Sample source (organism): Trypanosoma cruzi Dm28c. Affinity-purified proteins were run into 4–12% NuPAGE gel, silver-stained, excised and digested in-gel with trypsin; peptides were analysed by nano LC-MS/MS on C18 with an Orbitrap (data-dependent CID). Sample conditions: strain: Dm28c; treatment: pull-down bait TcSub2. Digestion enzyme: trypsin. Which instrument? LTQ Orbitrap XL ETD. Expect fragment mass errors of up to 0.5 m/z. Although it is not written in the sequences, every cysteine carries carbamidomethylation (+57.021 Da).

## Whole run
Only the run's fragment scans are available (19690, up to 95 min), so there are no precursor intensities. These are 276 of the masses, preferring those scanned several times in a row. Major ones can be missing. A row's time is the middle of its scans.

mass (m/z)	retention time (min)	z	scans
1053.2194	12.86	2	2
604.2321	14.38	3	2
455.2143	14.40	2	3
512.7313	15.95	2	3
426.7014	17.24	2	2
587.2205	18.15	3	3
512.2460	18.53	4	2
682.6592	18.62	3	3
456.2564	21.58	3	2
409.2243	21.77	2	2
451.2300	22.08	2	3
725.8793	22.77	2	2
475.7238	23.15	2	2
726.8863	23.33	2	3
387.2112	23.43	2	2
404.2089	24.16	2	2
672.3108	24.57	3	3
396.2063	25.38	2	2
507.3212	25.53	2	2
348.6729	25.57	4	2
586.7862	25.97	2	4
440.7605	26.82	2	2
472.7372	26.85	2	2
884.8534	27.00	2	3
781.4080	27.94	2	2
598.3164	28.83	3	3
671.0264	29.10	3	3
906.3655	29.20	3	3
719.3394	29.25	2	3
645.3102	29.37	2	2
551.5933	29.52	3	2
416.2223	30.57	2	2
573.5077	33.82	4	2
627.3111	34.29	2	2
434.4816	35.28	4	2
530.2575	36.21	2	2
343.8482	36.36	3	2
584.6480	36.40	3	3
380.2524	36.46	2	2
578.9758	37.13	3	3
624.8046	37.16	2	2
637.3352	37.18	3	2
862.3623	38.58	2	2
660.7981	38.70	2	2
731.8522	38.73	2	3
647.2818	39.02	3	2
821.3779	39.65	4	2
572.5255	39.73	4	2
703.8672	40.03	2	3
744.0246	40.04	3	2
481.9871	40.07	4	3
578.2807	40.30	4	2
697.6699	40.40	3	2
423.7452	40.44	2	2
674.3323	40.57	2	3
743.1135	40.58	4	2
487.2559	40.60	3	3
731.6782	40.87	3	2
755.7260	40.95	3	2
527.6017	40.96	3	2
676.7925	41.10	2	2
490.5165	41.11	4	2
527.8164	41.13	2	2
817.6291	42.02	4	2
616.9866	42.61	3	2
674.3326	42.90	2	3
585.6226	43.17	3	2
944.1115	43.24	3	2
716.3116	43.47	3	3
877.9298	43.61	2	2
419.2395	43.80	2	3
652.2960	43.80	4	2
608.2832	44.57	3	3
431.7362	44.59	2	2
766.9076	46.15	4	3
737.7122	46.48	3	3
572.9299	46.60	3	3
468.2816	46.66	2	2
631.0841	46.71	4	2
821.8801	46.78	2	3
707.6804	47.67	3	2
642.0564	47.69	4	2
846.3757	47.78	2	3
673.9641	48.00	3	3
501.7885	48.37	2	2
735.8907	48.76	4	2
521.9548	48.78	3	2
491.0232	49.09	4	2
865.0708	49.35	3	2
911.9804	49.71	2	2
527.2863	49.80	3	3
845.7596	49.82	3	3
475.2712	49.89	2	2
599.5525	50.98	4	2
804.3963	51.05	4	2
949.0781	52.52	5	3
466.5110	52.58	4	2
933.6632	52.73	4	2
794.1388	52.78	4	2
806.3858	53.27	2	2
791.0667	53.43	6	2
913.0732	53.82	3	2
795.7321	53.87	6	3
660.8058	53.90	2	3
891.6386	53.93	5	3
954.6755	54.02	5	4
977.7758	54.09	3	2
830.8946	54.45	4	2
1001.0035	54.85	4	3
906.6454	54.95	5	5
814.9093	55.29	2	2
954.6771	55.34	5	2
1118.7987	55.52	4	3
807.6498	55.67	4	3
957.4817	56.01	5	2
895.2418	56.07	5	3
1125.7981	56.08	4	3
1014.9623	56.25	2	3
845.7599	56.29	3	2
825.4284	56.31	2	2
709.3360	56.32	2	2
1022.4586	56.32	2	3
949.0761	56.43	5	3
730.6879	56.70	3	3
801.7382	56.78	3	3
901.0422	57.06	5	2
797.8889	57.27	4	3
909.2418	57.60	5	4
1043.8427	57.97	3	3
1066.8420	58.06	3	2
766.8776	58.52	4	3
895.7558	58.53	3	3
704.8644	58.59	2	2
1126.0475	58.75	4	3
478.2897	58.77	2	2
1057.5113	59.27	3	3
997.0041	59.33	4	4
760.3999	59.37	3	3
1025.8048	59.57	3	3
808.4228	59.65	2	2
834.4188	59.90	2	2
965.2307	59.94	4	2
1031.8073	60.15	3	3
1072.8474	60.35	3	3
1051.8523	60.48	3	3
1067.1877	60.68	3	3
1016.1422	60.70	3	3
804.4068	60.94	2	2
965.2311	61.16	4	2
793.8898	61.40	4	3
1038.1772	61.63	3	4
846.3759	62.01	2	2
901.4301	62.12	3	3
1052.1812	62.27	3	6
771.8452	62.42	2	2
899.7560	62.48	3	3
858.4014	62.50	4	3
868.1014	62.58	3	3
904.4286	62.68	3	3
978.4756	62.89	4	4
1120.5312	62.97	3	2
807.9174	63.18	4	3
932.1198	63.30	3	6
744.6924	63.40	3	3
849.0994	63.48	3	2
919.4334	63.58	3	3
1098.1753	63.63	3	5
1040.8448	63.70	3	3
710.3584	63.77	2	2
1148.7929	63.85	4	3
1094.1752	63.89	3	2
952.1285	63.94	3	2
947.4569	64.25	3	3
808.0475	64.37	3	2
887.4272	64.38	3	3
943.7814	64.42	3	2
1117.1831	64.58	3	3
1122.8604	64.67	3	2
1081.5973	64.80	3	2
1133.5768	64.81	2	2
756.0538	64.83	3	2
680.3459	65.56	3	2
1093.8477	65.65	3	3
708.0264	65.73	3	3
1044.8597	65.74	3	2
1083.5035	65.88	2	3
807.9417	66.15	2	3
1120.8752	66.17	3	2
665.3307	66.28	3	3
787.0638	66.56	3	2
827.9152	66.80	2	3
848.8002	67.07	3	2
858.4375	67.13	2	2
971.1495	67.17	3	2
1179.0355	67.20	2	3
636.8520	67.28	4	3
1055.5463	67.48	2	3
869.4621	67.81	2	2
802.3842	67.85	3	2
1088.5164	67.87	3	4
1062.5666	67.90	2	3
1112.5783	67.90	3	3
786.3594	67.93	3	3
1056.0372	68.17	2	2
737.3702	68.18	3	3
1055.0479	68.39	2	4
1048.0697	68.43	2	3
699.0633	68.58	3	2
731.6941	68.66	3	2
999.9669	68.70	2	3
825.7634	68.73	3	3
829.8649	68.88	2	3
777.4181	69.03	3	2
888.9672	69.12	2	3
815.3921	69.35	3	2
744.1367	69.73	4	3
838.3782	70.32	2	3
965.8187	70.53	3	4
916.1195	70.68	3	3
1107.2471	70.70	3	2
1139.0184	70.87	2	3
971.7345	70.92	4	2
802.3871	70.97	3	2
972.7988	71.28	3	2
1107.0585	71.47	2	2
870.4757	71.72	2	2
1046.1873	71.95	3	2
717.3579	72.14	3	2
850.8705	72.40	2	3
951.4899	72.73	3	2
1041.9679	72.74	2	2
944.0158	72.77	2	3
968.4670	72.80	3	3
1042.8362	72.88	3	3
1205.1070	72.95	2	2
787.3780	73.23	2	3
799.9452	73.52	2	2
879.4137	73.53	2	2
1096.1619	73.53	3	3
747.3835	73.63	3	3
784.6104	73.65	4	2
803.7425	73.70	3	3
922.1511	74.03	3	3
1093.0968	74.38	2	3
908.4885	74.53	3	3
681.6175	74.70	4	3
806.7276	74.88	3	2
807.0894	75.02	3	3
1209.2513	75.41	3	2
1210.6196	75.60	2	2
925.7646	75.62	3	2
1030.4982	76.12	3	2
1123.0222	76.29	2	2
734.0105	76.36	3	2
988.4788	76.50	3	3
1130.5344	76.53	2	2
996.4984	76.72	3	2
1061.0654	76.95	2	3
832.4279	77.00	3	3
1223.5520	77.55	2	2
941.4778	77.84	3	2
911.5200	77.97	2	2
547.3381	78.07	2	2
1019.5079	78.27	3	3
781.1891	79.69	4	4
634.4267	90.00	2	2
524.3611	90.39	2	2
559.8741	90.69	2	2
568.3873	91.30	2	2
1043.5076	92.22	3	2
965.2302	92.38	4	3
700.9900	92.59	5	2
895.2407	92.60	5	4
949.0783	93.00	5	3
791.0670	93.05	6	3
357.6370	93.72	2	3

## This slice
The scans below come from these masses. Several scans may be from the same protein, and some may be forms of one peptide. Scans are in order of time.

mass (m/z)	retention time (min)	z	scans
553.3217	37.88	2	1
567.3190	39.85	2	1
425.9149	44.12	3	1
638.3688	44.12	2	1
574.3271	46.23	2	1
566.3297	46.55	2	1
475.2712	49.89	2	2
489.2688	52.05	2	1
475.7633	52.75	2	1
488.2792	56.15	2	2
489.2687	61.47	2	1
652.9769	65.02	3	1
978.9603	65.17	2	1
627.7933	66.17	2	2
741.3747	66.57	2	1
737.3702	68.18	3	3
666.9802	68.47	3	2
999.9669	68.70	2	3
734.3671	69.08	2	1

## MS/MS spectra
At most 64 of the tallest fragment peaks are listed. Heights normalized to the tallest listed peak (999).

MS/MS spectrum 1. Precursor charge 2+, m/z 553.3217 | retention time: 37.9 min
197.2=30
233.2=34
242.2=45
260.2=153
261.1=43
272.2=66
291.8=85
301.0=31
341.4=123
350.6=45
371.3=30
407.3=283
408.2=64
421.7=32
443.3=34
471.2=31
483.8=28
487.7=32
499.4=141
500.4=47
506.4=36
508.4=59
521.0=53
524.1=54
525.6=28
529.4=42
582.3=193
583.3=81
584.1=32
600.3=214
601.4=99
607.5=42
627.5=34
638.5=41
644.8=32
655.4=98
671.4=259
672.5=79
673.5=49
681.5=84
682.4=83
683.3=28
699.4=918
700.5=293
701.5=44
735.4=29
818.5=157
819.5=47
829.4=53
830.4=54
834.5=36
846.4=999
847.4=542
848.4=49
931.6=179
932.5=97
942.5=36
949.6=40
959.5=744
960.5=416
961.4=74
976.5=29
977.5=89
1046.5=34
Interpreted peaks: {"y(2)-H2O": 242.2, "y(2)": 260.2, "b(2)": 272.2, "b(3)": 371.3, "y(3)": 407.3, "y(3) isotope": 408.2, "b(4)": 499.4, "b(4) isotope": 500.4, "y(4)": 506.4, "b(5)-H2O": 582.3, "b(5)": 600.3, "b(5) isotope": 601.4, "y(5)": 607.5, "a(6)": 671.4, "b(6)-H2O": 681.5, "b(6)": 699.4, "b(6) isotope": 700.5, "y(6)": 735.4, "a(7)": 818.5, "b(7)-NH3": 829.4, "y(7)": 834.5, "b(7)": 846.4, "b(7) isotope": 847.4, "b(8)-NH3": 942.5, "y(8)": 949.6, "b(8)": 959.5, "b(8) isotope": 960.5}
Proposed sequence: RDVQTVFLK (confidence 99%)
Protein: RNA helicase (TCDM_04204, V5B1V6)

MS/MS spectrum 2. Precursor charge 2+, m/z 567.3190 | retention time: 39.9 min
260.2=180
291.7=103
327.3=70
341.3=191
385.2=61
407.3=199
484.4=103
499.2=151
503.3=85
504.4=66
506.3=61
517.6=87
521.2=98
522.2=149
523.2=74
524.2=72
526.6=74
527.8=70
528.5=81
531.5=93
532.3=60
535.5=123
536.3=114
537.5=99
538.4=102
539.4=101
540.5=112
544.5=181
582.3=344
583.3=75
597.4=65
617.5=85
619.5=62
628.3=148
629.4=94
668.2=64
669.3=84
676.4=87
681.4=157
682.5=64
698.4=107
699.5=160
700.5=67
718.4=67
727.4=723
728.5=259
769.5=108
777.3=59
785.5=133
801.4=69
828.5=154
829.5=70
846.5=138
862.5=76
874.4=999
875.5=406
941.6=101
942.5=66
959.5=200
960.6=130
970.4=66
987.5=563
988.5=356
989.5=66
Compared with scan 1, this peptide measures about 27.99 Da heavier. The peaks in common include that scan's b(4), y(2), y(3) and y(4). Shifted by that mass: scan 1's b(5) to 628.3, b(6) to 727.4, b(7) to 874.4, b(8) to 987.5, y(7) to 862.5.
Interpreted peaks: {"y(2)": 260.2, "y(3)": 407.3, "b(4)": 499.2, "y(4)": 506.3, "b(5)": 628.3, "b(6)": 727.4, "b(6) isotope": 728.5, "y(7)": 862.5, "b(7)": 874.4, "b(7) isotope": 875.5, "y(8)-H2O or a(8)": 959.5, "b(8)-NH3": 970.4, "b(8)": 987.5, "b(8) isotope": 988.5}
Proposed sequence: RDVQT(+27.99)VFLK (confidence 90%)
Protein: RNA helicase (TCDM_04204, V5B1V6)

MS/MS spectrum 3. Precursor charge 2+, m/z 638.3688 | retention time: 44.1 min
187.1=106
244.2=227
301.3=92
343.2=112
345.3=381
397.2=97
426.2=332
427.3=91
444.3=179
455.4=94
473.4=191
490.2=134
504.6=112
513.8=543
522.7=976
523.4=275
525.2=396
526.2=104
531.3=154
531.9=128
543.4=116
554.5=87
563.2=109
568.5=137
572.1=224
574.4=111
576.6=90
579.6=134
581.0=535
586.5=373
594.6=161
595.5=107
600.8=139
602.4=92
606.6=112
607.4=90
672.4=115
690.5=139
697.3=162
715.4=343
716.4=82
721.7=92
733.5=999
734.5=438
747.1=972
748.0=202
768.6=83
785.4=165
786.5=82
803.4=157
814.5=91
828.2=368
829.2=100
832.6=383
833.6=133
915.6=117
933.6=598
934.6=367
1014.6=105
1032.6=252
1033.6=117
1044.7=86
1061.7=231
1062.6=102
Interpreted peaks: {"a(2)": 187.1, "y(2)": 244.2, "b(3)": 343.2, "y(3)": 345.3, "b(4)-H2O": 426.2, "b(4)-H2O isotope": 427.3, "b(4)": 444.3, "y(4)-H2O": 455.4, "y(4)": 473.4, "y(9)++": 531.3, "b(5)": 543.4, "y(10)++": 581.0, "y(5)": 586.5, "b(6)-H2O": 672.4, "b(6)": 690.5, "y(6)": 733.5, "y(6) isotope": 734.5, "b(7)-H2O": 785.4, "b(7)-H2O isotope": 786.5, "b(7)": 803.4, "y(7)-H2O": 814.5, "y(7)": 832.6, "y(7) isotope": 833.6, "y(8)-H2O": 915.6, "y(8)": 933.6, "y(8) isotope": 934.6, "b(9)-H2O": 1014.6, "b(9)": 1032.6, "b(9) isotope": 1033.6, "y(9)-NH3": 1044.7, "y(9)": 1061.7, "y(9) isotope": 1062.6}
Proposed sequence: DVQTVFLKTPK (confidence 99%)
Protein: RNA helicase (TCDM_04204, V5B1V6)

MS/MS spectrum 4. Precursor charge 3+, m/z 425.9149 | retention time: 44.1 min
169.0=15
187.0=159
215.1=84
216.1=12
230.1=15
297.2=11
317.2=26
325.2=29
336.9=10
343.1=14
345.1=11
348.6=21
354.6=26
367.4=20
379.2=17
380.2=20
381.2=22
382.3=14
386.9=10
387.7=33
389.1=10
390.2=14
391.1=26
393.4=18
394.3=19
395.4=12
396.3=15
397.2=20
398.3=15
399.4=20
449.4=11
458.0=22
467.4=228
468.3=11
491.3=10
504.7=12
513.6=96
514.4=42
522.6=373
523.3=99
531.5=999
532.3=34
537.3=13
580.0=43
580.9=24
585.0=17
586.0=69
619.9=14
Interpreted peaks: {"a(2)": 187.0, "b(2)": 215.1, "b(3)-H2O": 325.2, "y(6)++": 367.4, "y(8)++": 467.4, "y(9)-H2O++": 522.6, "y(9)++": 531.5}
Proposed sequence: DVQTVFLKTPK (confidence 95%)
Protein: RNA helicase (TCDM_04204, V5B1V6)

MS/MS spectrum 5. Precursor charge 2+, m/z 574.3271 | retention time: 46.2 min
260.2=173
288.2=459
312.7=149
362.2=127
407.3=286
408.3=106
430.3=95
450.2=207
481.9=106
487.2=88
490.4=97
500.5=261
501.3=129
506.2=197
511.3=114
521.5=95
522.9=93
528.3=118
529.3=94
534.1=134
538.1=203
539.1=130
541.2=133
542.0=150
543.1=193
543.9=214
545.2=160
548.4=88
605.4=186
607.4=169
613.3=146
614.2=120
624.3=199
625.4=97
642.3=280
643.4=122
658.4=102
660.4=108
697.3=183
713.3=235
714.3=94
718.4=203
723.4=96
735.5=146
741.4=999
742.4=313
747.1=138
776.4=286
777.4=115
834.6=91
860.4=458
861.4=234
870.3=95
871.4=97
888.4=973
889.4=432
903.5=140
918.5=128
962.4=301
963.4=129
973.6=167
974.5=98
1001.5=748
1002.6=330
Compared with scan 1, the neutral mass is about 42.01 Da heavier. Recurring here: scan 1's y(2), y(3), y(4), y(5), y(6) and y(7). Shifted by that mass: scan 1's b(4) to 541.2, b(5) to 642.3, b(6) to 741.4, b(7) to 888.4, b(8) to 1001.5.
Interpreted peaks: {"y(2)": 260.2, "y(3)": 407.3, "y(3) isotope": 408.3, "y(4)": 506.2, "b(4)": 541.2, "y(5)": 607.4, "b(5)-H2O": 624.3, "b(5)-H2O isotope": 625.4, "b(5)": 642.3, "b(5) isotope": 643.4, "y(6)-NH3": 718.4, "b(6)-H2O": 723.4, "y(6)": 735.5, "b(6)": 741.4, "b(6) isotope": 742.4, "y(7)": 834.6, "b(7)-NH3": 871.4, "b(7)": 888.4, "b(7) isotope": 889.4, "b(8)": 1001.5, "b(8) isotope": 1002.6}
Proposed sequence: (+42.01)-RDVQTVFLK (confidence 80%)
Protein: RNA helicase (TCDM_04204, V5B1V6), if the peptide is right

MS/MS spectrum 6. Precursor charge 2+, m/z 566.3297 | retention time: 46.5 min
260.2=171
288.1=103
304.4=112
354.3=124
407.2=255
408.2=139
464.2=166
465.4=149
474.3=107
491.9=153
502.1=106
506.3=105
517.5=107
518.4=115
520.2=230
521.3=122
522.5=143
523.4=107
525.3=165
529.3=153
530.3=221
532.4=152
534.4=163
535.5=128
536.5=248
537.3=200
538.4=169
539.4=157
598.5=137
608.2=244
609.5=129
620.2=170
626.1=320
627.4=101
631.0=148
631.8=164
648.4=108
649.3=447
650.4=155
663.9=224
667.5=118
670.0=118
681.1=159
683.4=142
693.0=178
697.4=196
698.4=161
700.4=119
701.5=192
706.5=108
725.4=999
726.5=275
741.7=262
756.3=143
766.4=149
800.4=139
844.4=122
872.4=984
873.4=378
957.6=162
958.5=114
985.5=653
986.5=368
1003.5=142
Interpreted peaks: no ion series assigned
Proposed sequence: no reliable match

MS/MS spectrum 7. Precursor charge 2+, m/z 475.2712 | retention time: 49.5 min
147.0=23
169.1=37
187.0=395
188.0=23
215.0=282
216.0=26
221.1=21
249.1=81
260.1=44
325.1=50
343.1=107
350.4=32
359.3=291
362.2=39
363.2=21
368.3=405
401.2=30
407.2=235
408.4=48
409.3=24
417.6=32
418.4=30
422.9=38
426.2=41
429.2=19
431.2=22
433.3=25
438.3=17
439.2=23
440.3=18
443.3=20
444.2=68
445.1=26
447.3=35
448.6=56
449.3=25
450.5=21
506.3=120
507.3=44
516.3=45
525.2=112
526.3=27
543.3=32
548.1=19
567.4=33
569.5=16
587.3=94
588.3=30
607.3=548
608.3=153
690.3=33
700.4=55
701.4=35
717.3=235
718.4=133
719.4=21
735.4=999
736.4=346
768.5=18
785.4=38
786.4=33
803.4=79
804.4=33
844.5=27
Relative to scan 1, the neutral mass is about 156.10 Da lighter. Shared peaks include that scan's y(2), y(3), y(4), y(5) and y(6). Shifted by that mass: that scan's b(3) to 215.0 (b(2) here), b(4) to 343.1 (b(3) here), b(5) to 444.2 (b(4) here), b(6) to 543.3 (b(5) here), b(7) to 690.3 (b(6) here).
Interpreted peaks: {"a(2)": 187.0, "b(2)": 215.0, "y(2)": 260.1, "b(3)-H2O": 325.1, "b(3)": 343.1, "y(6)-H2O++": 359.3, "y(6)++": 368.3, "y(3)": 407.2, "y(3) isotope": 408.4, "b(4)-H2O": 426.2, "b(4)": 444.2, "b(4) isotope": 445.1, "y(4)": 506.3, "y(4) isotope": 507.3, "b(5)-H2O": 525.2, "b(5)": 543.3, "y(5)": 607.3, "y(5) isotope": 608.3, "b(6)": 690.3, "y(6)-H2O": 717.3, "y(6)": 735.4, "y(6) isotope": 736.4, "b(7)-H2O": 785.4, "b(7)": 803.4, "b(7) isotope": 804.4}
Proposed sequence: DVQTVFLK (confidence 99%)
Protein: RNA helicase (TCDM_04204, V5B1V6)

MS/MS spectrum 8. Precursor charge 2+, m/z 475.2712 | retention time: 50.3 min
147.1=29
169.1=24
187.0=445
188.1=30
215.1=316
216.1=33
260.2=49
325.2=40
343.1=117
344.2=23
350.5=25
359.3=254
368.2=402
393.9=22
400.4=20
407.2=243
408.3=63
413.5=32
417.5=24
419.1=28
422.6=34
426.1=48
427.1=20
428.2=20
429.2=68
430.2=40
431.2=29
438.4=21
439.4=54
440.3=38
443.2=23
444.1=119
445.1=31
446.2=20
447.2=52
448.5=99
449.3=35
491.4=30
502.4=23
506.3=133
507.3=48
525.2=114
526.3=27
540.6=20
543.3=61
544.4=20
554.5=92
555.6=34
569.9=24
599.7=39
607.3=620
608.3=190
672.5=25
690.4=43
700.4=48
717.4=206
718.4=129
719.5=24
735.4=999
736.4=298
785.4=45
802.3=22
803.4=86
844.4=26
Same precursor as scan 7. Recurring here: scan 7's b(6), b(7), y(2), y(3), y(4), y(5), y(6) and y(6)++.
Interpreted peaks: {"y(1)": 147.1, "a(2)": 187.0, "b(2)": 215.1, "y(2)": 260.2, "b(3)-H2O": 325.2, "b(3)": 343.1, "y(6)-H2O++": 359.3, "y(6)++": 368.2, "y(3)": 407.2, "y(3) isotope": 408.3, "b(4)-H2O": 426.1, "b(4)": 444.1, "b(4) isotope": 445.1, "y(4)": 506.3, "y(4) isotope": 507.3, "b(5)-H2O": 525.2, "b(5)": 543.3, "b(5) isotope": 544.4, "y(5)": 607.3, "y(5) isotope": 608.3, "b(6)": 690.4, "y(6)-H2O": 717.4, "y(6)": 735.4, "y(6) isotope": 736.4, "b(7)-H2O": 785.4, "b(7)": 803.4}
Proposed sequence: DVQTVFLK (confidence 99%)
Protein: RNA helicase (TCDM_04204, V5B1V6)

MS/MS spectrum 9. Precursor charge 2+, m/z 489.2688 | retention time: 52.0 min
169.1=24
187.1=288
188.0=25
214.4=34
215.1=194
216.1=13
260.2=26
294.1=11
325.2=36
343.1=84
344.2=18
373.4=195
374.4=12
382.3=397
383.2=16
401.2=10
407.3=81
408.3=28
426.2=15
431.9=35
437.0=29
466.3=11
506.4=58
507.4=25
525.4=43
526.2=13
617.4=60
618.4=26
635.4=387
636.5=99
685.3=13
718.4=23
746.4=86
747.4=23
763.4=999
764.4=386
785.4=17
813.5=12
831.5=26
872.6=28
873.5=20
Compared with scan 7, the neutral mass is about 28.00 Da heavier. Shared peaks include that scan's b(2), b(3), y(2), y(3) and y(4). Moved by the same mass, divided by the ion's charge: scan 7's b(6) to 718.4, b(7) to 831.5, y(5) to 635.4, y(6) to 763.4, y(6)++ to 382.3.
Interpreted peaks: {"a(2)": 187.1, "b(2)": 215.1, "y(2)": 260.2, "b(3)-H2O": 325.2, "b(3)": 343.1, "y(6)-H2O++": 373.4, "y(6)++": 382.3, "y(3)": 407.3, "y(3) isotope": 408.3, "y(7)++": 431.9, "y(4)": 506.4, "y(4) isotope": 507.4, "y(5)-H2O": 617.4, "y(5)": 635.4, "y(5) isotope": 636.5, "b(6)": 718.4, "y(6)-NH3": 746.4, "y(6)-NH3 isotope": 747.4, "y(6)": 763.4, "y(6) isotope": 764.4, "b(7)-H2O": 813.5, "b(7)": 831.5}
Proposed sequence: DVQT(+27.99)VFLK (confidence 90%)
Protein: RNA helicase (TCDM_04204, V5B1V6)

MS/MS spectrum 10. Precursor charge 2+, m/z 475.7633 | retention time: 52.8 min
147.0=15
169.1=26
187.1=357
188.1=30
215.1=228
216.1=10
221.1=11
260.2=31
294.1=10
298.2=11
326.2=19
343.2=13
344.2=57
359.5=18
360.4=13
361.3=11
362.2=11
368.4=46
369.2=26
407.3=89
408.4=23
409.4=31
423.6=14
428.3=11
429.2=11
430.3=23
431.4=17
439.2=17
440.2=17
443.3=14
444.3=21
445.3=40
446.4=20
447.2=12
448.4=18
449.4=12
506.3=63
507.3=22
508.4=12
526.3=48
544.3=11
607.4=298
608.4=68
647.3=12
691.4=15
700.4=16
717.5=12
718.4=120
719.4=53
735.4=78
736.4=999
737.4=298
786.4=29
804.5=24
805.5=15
Against scan 7, this peptide measures about 0.98 Da heavier. Shared peaks include scan 7's b(2), y(2), y(3), y(4) and y(5).
Interpreted peaks: {"a(2)": 187.1, "b(2)": 215.1, "y(2)": 260.2, "b(3)": 344.2, "y(3)": 407.3, "y(3) isotope": 408.4, "b(4)": 445.3, "y(4)": 506.3, "y(4) isotope": 507.3, "b(5)-H2O": 526.3, "y(5)": 607.4, "y(5) isotope": 608.4, "y(6)-H2O": 718.4, "y(6)": 736.4, "y(6) isotope": 737.4, "b(7)-H2O": 786.4, "b(7)": 804.5, "b(7) isotope": 805.5}
Proposed sequence: DVQ(+0.98)TVFLK (confidence 98%)
Protein: RNA helicase (TCDM_04204, V5B1V6)

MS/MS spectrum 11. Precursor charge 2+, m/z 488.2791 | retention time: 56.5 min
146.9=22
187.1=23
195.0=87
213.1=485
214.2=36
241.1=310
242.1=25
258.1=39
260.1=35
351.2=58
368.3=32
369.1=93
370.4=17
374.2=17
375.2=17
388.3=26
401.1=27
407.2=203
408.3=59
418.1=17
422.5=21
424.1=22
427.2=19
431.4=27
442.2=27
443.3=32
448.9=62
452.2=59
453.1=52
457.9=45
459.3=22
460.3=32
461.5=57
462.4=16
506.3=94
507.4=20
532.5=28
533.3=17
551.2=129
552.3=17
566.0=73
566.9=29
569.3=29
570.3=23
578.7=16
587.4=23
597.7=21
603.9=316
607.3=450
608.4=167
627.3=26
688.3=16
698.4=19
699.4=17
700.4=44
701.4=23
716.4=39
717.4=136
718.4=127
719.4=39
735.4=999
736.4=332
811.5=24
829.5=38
Relative to scan 7, the neutral mass is about 26.02 Da heavier. Shared peaks include that scan's y(2), y(3), y(4), y(5) and y(6). Moved by the same mass: scan 7's b(2) to 241.1, b(3) to 369.1, b(5) to 569.3, b(6) to 716.4, b(7) to 829.5.
Interpreted peaks: {"a(2)": 213.1, "b(2)": 241.1, "y(2)": 260.1, "b(3)-H2O": 351.2, "b(3)": 369.1, "y(3)": 407.2, "y(3) isotope": 408.3, "a(4)": 442.2, "b(4)-H2O": 452.2, "y(4)": 506.3, "y(4) isotope": 507.4, "b(5)-H2O": 551.2, "b(5)": 569.3, "y(5)": 607.3, "y(5) isotope": 608.4, "b(6)": 716.4, "y(6)-H2O": 717.4, "y(6)": 735.4, "y(6) isotope": 736.4, "b(7)-H2O": 811.5, "b(7)": 829.5}
Proposed sequence: (+26.02)-DVQTVFLK (confidence 65%)
Protein: RNA helicase (TCDM_04204, V5B1V6), if the peptide is right

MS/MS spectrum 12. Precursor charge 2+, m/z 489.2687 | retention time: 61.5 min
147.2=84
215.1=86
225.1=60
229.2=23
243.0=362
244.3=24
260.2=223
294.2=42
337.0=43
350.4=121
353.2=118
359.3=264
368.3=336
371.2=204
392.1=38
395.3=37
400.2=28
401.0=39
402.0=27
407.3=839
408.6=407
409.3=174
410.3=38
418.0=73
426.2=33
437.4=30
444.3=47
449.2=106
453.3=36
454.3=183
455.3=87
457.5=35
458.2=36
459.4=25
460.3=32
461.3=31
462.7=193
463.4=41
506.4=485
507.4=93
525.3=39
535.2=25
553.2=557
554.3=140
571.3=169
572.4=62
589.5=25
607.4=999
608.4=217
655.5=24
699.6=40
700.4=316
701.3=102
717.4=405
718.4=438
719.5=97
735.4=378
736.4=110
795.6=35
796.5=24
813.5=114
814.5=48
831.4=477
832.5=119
Same precursor as scan 9, but 9 min later. A modification may sit on another residue here, which would move the fragments between the two sites. Shared peaks include scan 9's b(6), b(7), y(2), y(3) and y(4).
Interpreted peaks: {"y(1)": 147.2, "a(2)": 215.1, "b(2)-H2O": 225.1, "b(2)": 243.0, "y(2)": 260.2, "b(3)-H2O": 353.2, "y(6)-H2O++": 359.3, "y(6)++": 368.3, "b(3)": 371.2, "y(3)": 407.3, "b(4)-H2O": 454.3, "y(4)": 506.4, "y(4) isotope": 507.4, "b(5)-H2O": 553.2, "b(5)": 571.3, "b(5) isotope": 572.4, "y(5)-H2O": 589.5, "y(5)": 607.4, "y(5) isotope": 608.4, "b(6)-H2O": 700.4, "b(6)": 718.4, "b(6) isotope": 719.5, "y(6)": 735.4, "y(6) isotope": 736.4, "b(7)-H2O": 813.5, "b(7)": 831.4, "b(7) isotope": 832.5}
Proposed sequence: (+27.99)-DVQTVFLK (confidence 75%)
Protein: RNA helicase (TCDM_04204, V5B1V6), if the peptide is right

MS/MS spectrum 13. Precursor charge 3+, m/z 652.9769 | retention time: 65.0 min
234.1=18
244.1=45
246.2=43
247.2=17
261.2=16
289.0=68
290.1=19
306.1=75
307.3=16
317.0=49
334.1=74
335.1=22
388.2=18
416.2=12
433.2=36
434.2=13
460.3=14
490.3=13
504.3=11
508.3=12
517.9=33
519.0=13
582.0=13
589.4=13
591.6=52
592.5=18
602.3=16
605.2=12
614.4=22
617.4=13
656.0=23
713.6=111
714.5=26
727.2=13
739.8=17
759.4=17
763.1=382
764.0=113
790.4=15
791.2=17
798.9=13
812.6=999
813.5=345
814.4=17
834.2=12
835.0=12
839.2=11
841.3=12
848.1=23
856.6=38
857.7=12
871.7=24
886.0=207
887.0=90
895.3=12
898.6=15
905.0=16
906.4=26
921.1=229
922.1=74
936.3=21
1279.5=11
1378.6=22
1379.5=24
Interpreted peaks: {"y(2)": 246.2, "a(2)": 306.1, "b(2)": 334.1, "b(3)": 433.2, "b(3) isotope": 434.2, "y(8)++": 517.9, "y(10)++": 656.0, "y(11)++": 713.6, "y(12)++": 763.1, "y(13)++": 812.6, "b(13)++": 856.6, "y(14)++": 886.0}
Proposed sequence: WFVVDEFDRCLEDVK (confidence 99%)
Protein: RNA helicase (TCDM_04204, V5B1V6)

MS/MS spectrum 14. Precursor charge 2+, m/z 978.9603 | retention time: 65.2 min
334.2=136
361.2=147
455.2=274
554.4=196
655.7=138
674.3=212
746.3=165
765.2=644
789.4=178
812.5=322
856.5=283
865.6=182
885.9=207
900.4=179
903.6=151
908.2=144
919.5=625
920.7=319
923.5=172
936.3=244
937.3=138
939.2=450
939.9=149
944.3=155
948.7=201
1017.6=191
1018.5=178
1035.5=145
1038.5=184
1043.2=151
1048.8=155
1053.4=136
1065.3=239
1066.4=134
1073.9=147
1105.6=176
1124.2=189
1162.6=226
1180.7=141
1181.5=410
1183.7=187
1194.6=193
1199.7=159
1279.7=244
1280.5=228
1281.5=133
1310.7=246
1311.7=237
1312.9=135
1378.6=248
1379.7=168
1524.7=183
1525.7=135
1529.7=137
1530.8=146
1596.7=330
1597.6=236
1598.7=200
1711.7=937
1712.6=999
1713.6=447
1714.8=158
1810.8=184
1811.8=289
The same neutral mass as scan 13, at another charge and at about the same time. The peaks in common include scan 13's b(2), b(13)++, y(10)++, y(13)++ and y(14)++.
Interpreted peaks: {"b(2)": 334.2, "y(3)": 361.2, "y(10)++": 655.7, "y(6)-NH3": 746.3, "y(13)++": 812.5, "b(13)++": 856.5, "y(14)++": 885.9, "y(7)": 919.5, "y(7) isotope": 920.7, "b(7)": 923.5, "b(8)": 1038.5, "y(9)": 1181.5, "b(9)": 1194.6, "y(10)": 1310.7, "y(10) isotope": 1311.7, "y(12)": 1524.7, "y(12) isotope": 1525.7, "b(12)": 1596.7, "b(12) isotope": 1597.6, "b(13)": 1711.7, "b(13) isotope": 1712.6, "b(14)": 1810.8}
Proposed sequence: WFVVDEFDRCLEDVK (confidence 99%)
Protein: RNA helicase (TCDM_04204, V5B1V6)

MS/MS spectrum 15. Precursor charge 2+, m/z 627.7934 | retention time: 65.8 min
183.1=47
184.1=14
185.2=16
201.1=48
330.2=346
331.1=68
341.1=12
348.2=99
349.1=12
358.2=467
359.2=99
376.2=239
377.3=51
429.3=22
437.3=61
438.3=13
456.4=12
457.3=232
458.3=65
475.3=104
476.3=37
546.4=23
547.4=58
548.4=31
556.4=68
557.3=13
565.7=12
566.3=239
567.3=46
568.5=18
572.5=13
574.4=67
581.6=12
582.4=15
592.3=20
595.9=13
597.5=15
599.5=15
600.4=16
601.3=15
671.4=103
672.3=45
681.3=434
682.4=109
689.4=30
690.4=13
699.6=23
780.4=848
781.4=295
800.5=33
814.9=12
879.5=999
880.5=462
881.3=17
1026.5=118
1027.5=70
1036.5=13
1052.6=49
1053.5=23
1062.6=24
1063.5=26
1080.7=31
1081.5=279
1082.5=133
Interpreted peaks: {"a(1)": 201.1, "a(2)": 348.2, "b(2)-H2O": 358.2, "b(2)-H2O isotope": 359.2, "b(2)": 376.2, "b(2) isotope": 377.3, "y(3)": 437.3, "y(3) isotope": 438.3, "b(3)-H2O": 457.3, "b(3)-H2O isotope": 458.3, "b(3)": 475.3, "b(3) isotope": 476.3, "a(4)": 546.4, "b(4)-H2O": 556.4, "b(4)-H2O isotope": 557.3, "y(4)": 566.3, "y(4) isotope": 567.3, "b(4)": 574.4, "b(5)-H2O": 671.4, "y(5)": 681.3, "y(5) isotope": 682.4, "b(5)": 689.4, "b(5) isotope": 690.4, "y(6)": 780.4, "y(6) isotope": 781.4, "b(6)-H2O": 800.5, "y(7)": 879.5, "y(7) isotope": 880.5, "y(8)": 1026.5, "y(8) isotope": 1027.5, "a(8)": 1052.6, "b(8)-H2O": 1062.6, "b(8)-NH3": 1063.5}
Proposed sequence: (+42.01)-WFVVDEFDR (confidence 65%)
Protein: RNA helicase (TCDM_04204, V5B1V6), if the peptide is right

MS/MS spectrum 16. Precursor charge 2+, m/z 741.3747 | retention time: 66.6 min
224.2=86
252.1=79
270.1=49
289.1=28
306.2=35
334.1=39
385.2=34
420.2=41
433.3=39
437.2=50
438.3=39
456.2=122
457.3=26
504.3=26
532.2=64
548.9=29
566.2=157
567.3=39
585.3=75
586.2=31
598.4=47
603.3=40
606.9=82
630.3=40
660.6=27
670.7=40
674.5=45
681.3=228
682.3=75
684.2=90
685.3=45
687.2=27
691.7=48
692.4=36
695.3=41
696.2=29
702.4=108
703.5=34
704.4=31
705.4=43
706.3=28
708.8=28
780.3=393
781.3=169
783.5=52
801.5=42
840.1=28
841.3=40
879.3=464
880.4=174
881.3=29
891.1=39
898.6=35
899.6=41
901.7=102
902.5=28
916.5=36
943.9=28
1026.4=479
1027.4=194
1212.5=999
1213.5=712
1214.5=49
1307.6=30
Interpreted peaks: {"b(2)-H2O": 252.1, "b(2)": 270.1, "y(3)-NH3": 420.2, "y(3)": 437.2, "b(3)": 456.2, "b(3) isotope": 457.3, "y(4)": 566.2, "y(4) isotope": 567.3, "b(4)-H2O": 585.3, "b(4)": 603.3, "y(9)++": 606.9, "y(5)": 681.3, "y(5) isotope": 682.3, "b(5)-H2O": 684.2, "b(5)": 702.4, "b(5) isotope": 703.5, "y(6)": 780.3, "y(6) isotope": 781.3, "b(6)-H2O": 783.5, "b(6)": 801.5, "y(7)": 879.3, "y(7) isotope": 880.4, "b(7)-H2O": 898.6, "b(7)": 916.5, "y(8)": 1026.4, "y(9)": 1212.5, "y(9) isotope": 1213.5, "b(10)": 1307.6}
Proposed sequence: (+42.01)-VKWFVVDEFDR (confidence 70%); or VK(+42.01)WFVVDEFDR (confidence 10%)
The site of the modification is ambiguous.
Protein: RNA helicase (TCDM_04204, V5B1V6), if the peptide is right

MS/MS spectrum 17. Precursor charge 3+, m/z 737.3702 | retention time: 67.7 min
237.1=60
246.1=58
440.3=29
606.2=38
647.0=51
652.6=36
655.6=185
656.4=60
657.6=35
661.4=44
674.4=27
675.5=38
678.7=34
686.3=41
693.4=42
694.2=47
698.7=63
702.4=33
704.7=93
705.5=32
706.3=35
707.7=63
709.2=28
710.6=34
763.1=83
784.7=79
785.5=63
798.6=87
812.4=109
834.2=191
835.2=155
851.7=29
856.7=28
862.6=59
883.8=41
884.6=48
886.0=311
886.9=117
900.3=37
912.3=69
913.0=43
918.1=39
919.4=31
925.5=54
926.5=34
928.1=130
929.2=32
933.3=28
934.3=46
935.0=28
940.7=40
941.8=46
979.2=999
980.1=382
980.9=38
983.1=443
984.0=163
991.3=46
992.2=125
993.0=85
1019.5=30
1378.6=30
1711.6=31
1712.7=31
Against scan 13, this peptide measures about 253.18 Da heavier. The peaks in common include scan 13's y(2), y(13)++ and y(14)++. Moved by the same mass, divided by the ion's charge: that scan's b(3) to 686.3 (b(5) here), b(13)++ to 983.1 (b(15)++ here).
Interpreted peaks: {"b(2)-NH3": 237.1, "y(2)": 246.1, "b(3)": 440.3, "y(10)++ or b(15)+++": 655.6, "b(5)": 686.3, "y(11)-H2O++ or y(11)-NH3++": 704.7, "y(12)++ or y(6)": 763.1, "y(13)++": 812.4, "y(14)++": 886.0, "b(7)": 900.3, "y(7)": 919.4, "b(14)++": 925.5, "y(15)++": 979.2, "b(15)++": 983.1}
Proposed sequence: (+26.02)-VKWFVVDEFDRCLEDVK (confidence 85%)
Protein: RNA helicase (TCDM_04204, V5B1V6)

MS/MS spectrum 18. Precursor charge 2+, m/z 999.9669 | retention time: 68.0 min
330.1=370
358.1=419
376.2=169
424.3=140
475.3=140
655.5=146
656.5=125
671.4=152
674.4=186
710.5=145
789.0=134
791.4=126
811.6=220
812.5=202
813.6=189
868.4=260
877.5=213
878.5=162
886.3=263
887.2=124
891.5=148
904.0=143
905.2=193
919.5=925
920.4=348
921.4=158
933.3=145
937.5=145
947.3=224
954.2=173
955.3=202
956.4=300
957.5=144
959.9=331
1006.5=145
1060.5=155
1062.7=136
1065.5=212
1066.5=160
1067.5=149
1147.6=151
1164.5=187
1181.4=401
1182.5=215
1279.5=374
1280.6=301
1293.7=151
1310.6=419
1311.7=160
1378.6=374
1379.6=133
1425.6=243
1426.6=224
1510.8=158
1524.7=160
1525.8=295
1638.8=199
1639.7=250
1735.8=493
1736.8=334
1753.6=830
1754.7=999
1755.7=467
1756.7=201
Compared with scan 14, this peptide measures about 42.01 Da heavier. The peaks in common include scan 14's y(7), y(9), y(10) and y(12). Shifted by that mass: that scan's b(2) to 376.2, b(12) to 1638.8, b(13) to 1753.6.
Interpreted peaks: {"b(2)-H2O": 358.1, "b(2)": 376.2, "b(3)": 475.3, "b(5)-H2O": 671.4, "y(7)": 919.5, "y(7) isotope": 920.4, "y(9)-NH3": 1164.5, "y(9)": 1181.4, "y(9) isotope": 1182.5, "y(10)": 1310.6, "y(10) isotope": 1311.7, "b(10)-H2O": 1378.6, "b(10)-H2O isotope": 1379.6, "y(11)": 1425.6, "y(11) isotope": 1426.6, "y(12)": 1524.7, "b(12)": 1638.8, "b(12) isotope": 1639.7, "b(13)-H2O": 1735.8, "b(13)-H2O isotope": 1736.8, "b(13)": 1753.6, "b(13) isotope": 1754.7}
Proposed sequence: (+42.01)-WFVVDEFDRCLEDVK (confidence 85%)
Protein: RNA helicase (TCDM_04204, V5B1V6)

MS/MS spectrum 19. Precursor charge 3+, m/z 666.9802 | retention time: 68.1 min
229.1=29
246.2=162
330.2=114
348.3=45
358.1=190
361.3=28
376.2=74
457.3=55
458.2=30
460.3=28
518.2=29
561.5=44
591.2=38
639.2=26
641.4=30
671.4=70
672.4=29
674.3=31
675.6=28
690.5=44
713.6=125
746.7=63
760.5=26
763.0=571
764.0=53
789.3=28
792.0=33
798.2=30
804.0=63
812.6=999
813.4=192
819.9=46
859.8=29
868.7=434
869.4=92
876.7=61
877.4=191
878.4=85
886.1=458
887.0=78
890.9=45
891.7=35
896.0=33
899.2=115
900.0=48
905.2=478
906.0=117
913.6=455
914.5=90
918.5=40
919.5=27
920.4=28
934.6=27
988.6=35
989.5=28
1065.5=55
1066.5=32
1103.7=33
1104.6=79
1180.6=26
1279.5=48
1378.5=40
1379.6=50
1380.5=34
Against scan 13, this peptide measures about 42.01 Da heavier. The peaks in common include scan 13's y(2), y(11)++, y(12)++, y(13)++ and y(14)++. Moved by the same mass: scan 13's b(2) to 376.2.
Interpreted peaks: {"y(2)": 246.2, "a(2)": 348.3, "b(2)-H2O": 358.1, "y(3)": 361.3, "b(2)": 376.2, "b(3)-H2O": 457.3, "y(7)++": 460.3, "b(5)-H2O": 671.4, "b(5)-H2O isotope": 672.4, "y(11)++": 713.6, "y(12)++": 763.0, "y(13)++": 812.6, "b(12)++": 819.9, "b(13)-H2O++": 868.7, "y(14)++": 886.1}
Proposed sequence: (+42.01)-WFVVDEFDRCLEDVK (confidence 80%)
Protein: RNA helicase (TCDM_04204, V5B1V6), if the peptide is right

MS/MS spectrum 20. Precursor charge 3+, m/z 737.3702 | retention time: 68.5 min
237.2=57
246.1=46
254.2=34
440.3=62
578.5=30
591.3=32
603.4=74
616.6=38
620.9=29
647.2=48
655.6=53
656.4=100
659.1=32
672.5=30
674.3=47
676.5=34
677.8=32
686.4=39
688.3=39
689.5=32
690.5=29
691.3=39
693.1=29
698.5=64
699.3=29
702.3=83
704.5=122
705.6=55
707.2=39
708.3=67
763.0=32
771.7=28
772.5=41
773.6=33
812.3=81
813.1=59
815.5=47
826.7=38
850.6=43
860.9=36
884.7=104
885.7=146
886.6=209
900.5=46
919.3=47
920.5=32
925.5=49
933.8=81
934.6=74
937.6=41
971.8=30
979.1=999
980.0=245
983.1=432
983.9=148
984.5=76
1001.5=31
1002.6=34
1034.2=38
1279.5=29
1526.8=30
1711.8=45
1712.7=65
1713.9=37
The same precursor as scan 17. Recurring here: scan 17's b(7), b(14)++, b(15)++, y(2), y(7), y(13)++, y(14)++ and y(15)++.
Interpreted peaks: {"b(2)-NH3": 237.2, "y(2)": 246.1, "b(2)": 254.2, "b(3)": 440.3, "y(5)": 603.4, "b(5)": 686.4, "y(11)-H2O++": 704.5, "y(12)++": 763.0, "y(13)++": 812.3, "b(13)++": 860.9, "y(14)++": 885.7, "b(7)": 900.5, "y(7)": 919.3, "b(14)++": 925.5, "y(15)++": 979.1, "b(15)++": 983.1}
Proposed sequence: (+26.02)-VKWFVVDEFDRCLEDVK (confidence 85%)
Protein: RNA helicase (TCDM_04204, V5B1V6)

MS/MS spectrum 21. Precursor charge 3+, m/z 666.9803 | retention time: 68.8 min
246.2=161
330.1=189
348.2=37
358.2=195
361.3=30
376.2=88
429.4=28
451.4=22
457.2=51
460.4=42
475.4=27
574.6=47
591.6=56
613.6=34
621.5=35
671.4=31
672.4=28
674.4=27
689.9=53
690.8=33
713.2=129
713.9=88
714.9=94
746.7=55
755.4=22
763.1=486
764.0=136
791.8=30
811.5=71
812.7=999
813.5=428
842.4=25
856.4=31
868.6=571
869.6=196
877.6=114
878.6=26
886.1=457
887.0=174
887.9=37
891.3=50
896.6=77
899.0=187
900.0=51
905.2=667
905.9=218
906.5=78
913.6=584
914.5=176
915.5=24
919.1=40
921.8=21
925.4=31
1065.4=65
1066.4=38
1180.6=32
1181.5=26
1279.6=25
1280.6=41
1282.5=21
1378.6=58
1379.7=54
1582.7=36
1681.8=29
Against scan 13, the neutral mass is about 42.01 Da heavier. Shared peaks include scan 13's y(2), y(11)++, y(12)++, y(13)++ and y(14)++. Shifted by that mass, divided by the ion's charge: that scan's b(2) to 376.2, b(3) to 475.4, b(13)++ to 877.6.
Interpreted peaks: {"y(2)": 246.2, "a(2)": 348.2, "b(2)-H2O": 358.2, "y(3)": 361.3, "b(2)": 376.2, "y(7)-H2O++": 451.4, "b(3)-H2O": 457.2, "y(7)++": 460.4, "b(3)": 475.4, "y(9)++": 591.6, "b(5)-H2O": 671.4, "b(10)-H2O++": 689.9, "y(11)++": 713.2, "b(11)++": 755.4, "y(12)++": 763.1, "y(13)++": 812.7, "b(13)-H2O++": 868.6, "b(13)++": 877.6, "y(14)++": 886.1, "b(10)-H2O": 1378.6, "b(10)-H2O isotope": 1379.7}
Proposed sequence: (+42.01)-WFVVDEFDRCLEDVK (confidence 85%)
Protein: RNA helicase (TCDM_04204, V5B1V6)

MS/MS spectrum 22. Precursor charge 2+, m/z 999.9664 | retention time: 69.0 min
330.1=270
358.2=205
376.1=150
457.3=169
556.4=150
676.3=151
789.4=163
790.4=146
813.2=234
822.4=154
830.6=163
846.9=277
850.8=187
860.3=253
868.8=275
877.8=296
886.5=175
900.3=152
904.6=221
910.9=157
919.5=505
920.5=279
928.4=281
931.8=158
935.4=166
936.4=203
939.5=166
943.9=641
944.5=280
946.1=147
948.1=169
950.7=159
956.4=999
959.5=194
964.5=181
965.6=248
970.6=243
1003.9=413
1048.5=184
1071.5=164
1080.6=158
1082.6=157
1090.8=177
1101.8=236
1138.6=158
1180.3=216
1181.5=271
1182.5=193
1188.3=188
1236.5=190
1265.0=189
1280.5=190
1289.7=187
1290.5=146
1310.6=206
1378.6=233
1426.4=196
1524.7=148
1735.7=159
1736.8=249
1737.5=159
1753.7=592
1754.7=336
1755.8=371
The same precursor as scan 18. The peaks in common include scan 18's b(2), b(13), y(7), y(9), y(10) and y(12).
Interpreted peaks: {"b(2)-H2O": 358.2, "b(2)": 376.1, "b(3)-H2O": 457.3, "y(7)": 919.5, "y(7) isotope": 920.5, "b(8)": 1080.6, "y(9)": 1181.5, "y(9) isotope": 1182.5, "b(9)": 1236.5, "y(10)": 1310.6, "b(10)-H2O": 1378.6, "y(12)": 1524.7, "b(13)-H2O": 1735.7, "b(13)-NH3": 1736.8, "b(13)": 1753.7, "b(13) isotope": 1754.7}
Proposed sequence: (+42.01)-WFVVDEFDRCLEDVK (confidence 90%)
Protein: RNA helicase (TCDM_04204, V5B1V6)

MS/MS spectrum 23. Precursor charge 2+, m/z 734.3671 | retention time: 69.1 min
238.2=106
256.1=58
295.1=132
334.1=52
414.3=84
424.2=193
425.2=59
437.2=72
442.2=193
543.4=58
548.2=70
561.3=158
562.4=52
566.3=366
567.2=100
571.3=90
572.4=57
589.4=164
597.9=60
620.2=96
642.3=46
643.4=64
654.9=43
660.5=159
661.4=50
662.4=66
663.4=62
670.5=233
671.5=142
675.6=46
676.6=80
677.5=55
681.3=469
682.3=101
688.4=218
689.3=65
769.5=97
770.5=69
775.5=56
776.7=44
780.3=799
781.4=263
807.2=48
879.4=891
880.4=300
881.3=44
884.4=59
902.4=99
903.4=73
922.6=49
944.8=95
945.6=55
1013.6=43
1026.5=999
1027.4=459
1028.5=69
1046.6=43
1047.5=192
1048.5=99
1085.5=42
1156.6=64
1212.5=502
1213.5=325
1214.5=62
Interpreted peaks: {"b(2)-H2O": 238.2, "b(2)": 256.1, "a(3)": 414.3, "b(3)-H2O": 424.2, "y(3)": 437.2, "b(3)": 442.2, "y(4)-H2O": 548.2, "a(4)": 561.3, "y(4)": 566.3, "y(4) isotope": 567.2, "b(4)-H2O": 571.3, "b(4)": 589.4, "y(5)": 681.3, "y(5) isotope": 682.3, "b(5)": 688.4, "b(5) isotope": 689.3, "b(6)-H2O": 769.5, "y(6)": 780.3, "y(6) isotope": 781.4, "y(7)": 879.4, "y(7) isotope": 880.4, "b(7)-H2O": 884.4, "b(7)": 902.4, "b(7) isotope": 903.4, "b(8)-H2O": 1013.6, "y(8)": 1026.5, "y(8) isotope": 1027.4, "y(9)": 1212.5, "y(9) isotope": 1213.5}
Proposed sequence: (+27.99)-VKWFVVDEFDR (confidence 50%); or VK(+27.99)WFVVDEFDR (confidence 35%)
The site of the modification is ambiguous.
Protein: RNA helicase (TCDM_04204, V5B1V6)

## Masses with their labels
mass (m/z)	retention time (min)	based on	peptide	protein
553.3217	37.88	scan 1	RDVQTVFLK	RNA helicase (V5B1V6)
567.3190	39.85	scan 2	RDVQT(+27.99)VFLK	RNA helicase (V5B1V6)
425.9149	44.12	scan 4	DVQTVFLKTPK	RNA helicase (V5B1V6)
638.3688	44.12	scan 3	DVQTVFLKTPK	RNA helicase (V5B1V6)
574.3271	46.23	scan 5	(+42.01)-RDVQTVFLK (uncertain)	RNA helicase (V5B1V6), if the peptide is right
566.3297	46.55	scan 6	no label	-
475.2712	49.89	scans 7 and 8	DVQTVFLK	RNA helicase (V5B1V6)
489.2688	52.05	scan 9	DVQT(+27.99)VFLK	RNA helicase (V5B1V6)
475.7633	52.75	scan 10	DVQ(+0.98)TVFLK	RNA helicase (V5B1V6)
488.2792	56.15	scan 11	(+26.02)-DVQTVFLK (uncertain)	RNA helicase (V5B1V6), if the peptide is right
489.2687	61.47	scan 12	(+27.99)-DVQTVFLK (uncertain)	RNA helicase (V5B1V6), if the peptide is right
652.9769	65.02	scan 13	WFVVDEFDRCLEDVK	RNA helicase (V5B1V6)
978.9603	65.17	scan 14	WFVVDEFDRCLEDVK	RNA helicase (V5B1V6)
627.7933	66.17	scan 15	(+42.01)-WFVVDEFDR (uncertain)	RNA helicase (V5B1V6), if the peptide is right
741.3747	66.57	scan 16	(+42.01)-VKWFVVDEFDR (uncertain)	RNA helicase (V5B1V6), if the peptide is right
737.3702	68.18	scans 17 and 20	(+26.02)-VKWFVVDEFDRCLEDVK	RNA helicase (V5B1V6)
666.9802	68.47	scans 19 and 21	(+42.01)-WFVVDEFDRCLEDVK	RNA helicase (V5B1V6)
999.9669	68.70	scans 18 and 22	(+42.01)-WFVVDEFDRCLEDVK	RNA helicase (V5B1V6)
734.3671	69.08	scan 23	(+27.99)-VKWFVVDEFDR (site uncertain)	RNA helicase (V5B1V6)

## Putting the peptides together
- Scans 1, 2, 3, 4, 7, 8, 9, 10, 13, 14, 17, 18, 20, 21, 22 and 23: 6 peptides of RNA helicase (TCDM_04204, V5B1V6). These scans cover residues 186-202 and 205-216 of its 436 residues. Scans 5, 11, 12, 15, 16 and 19 may belong here too.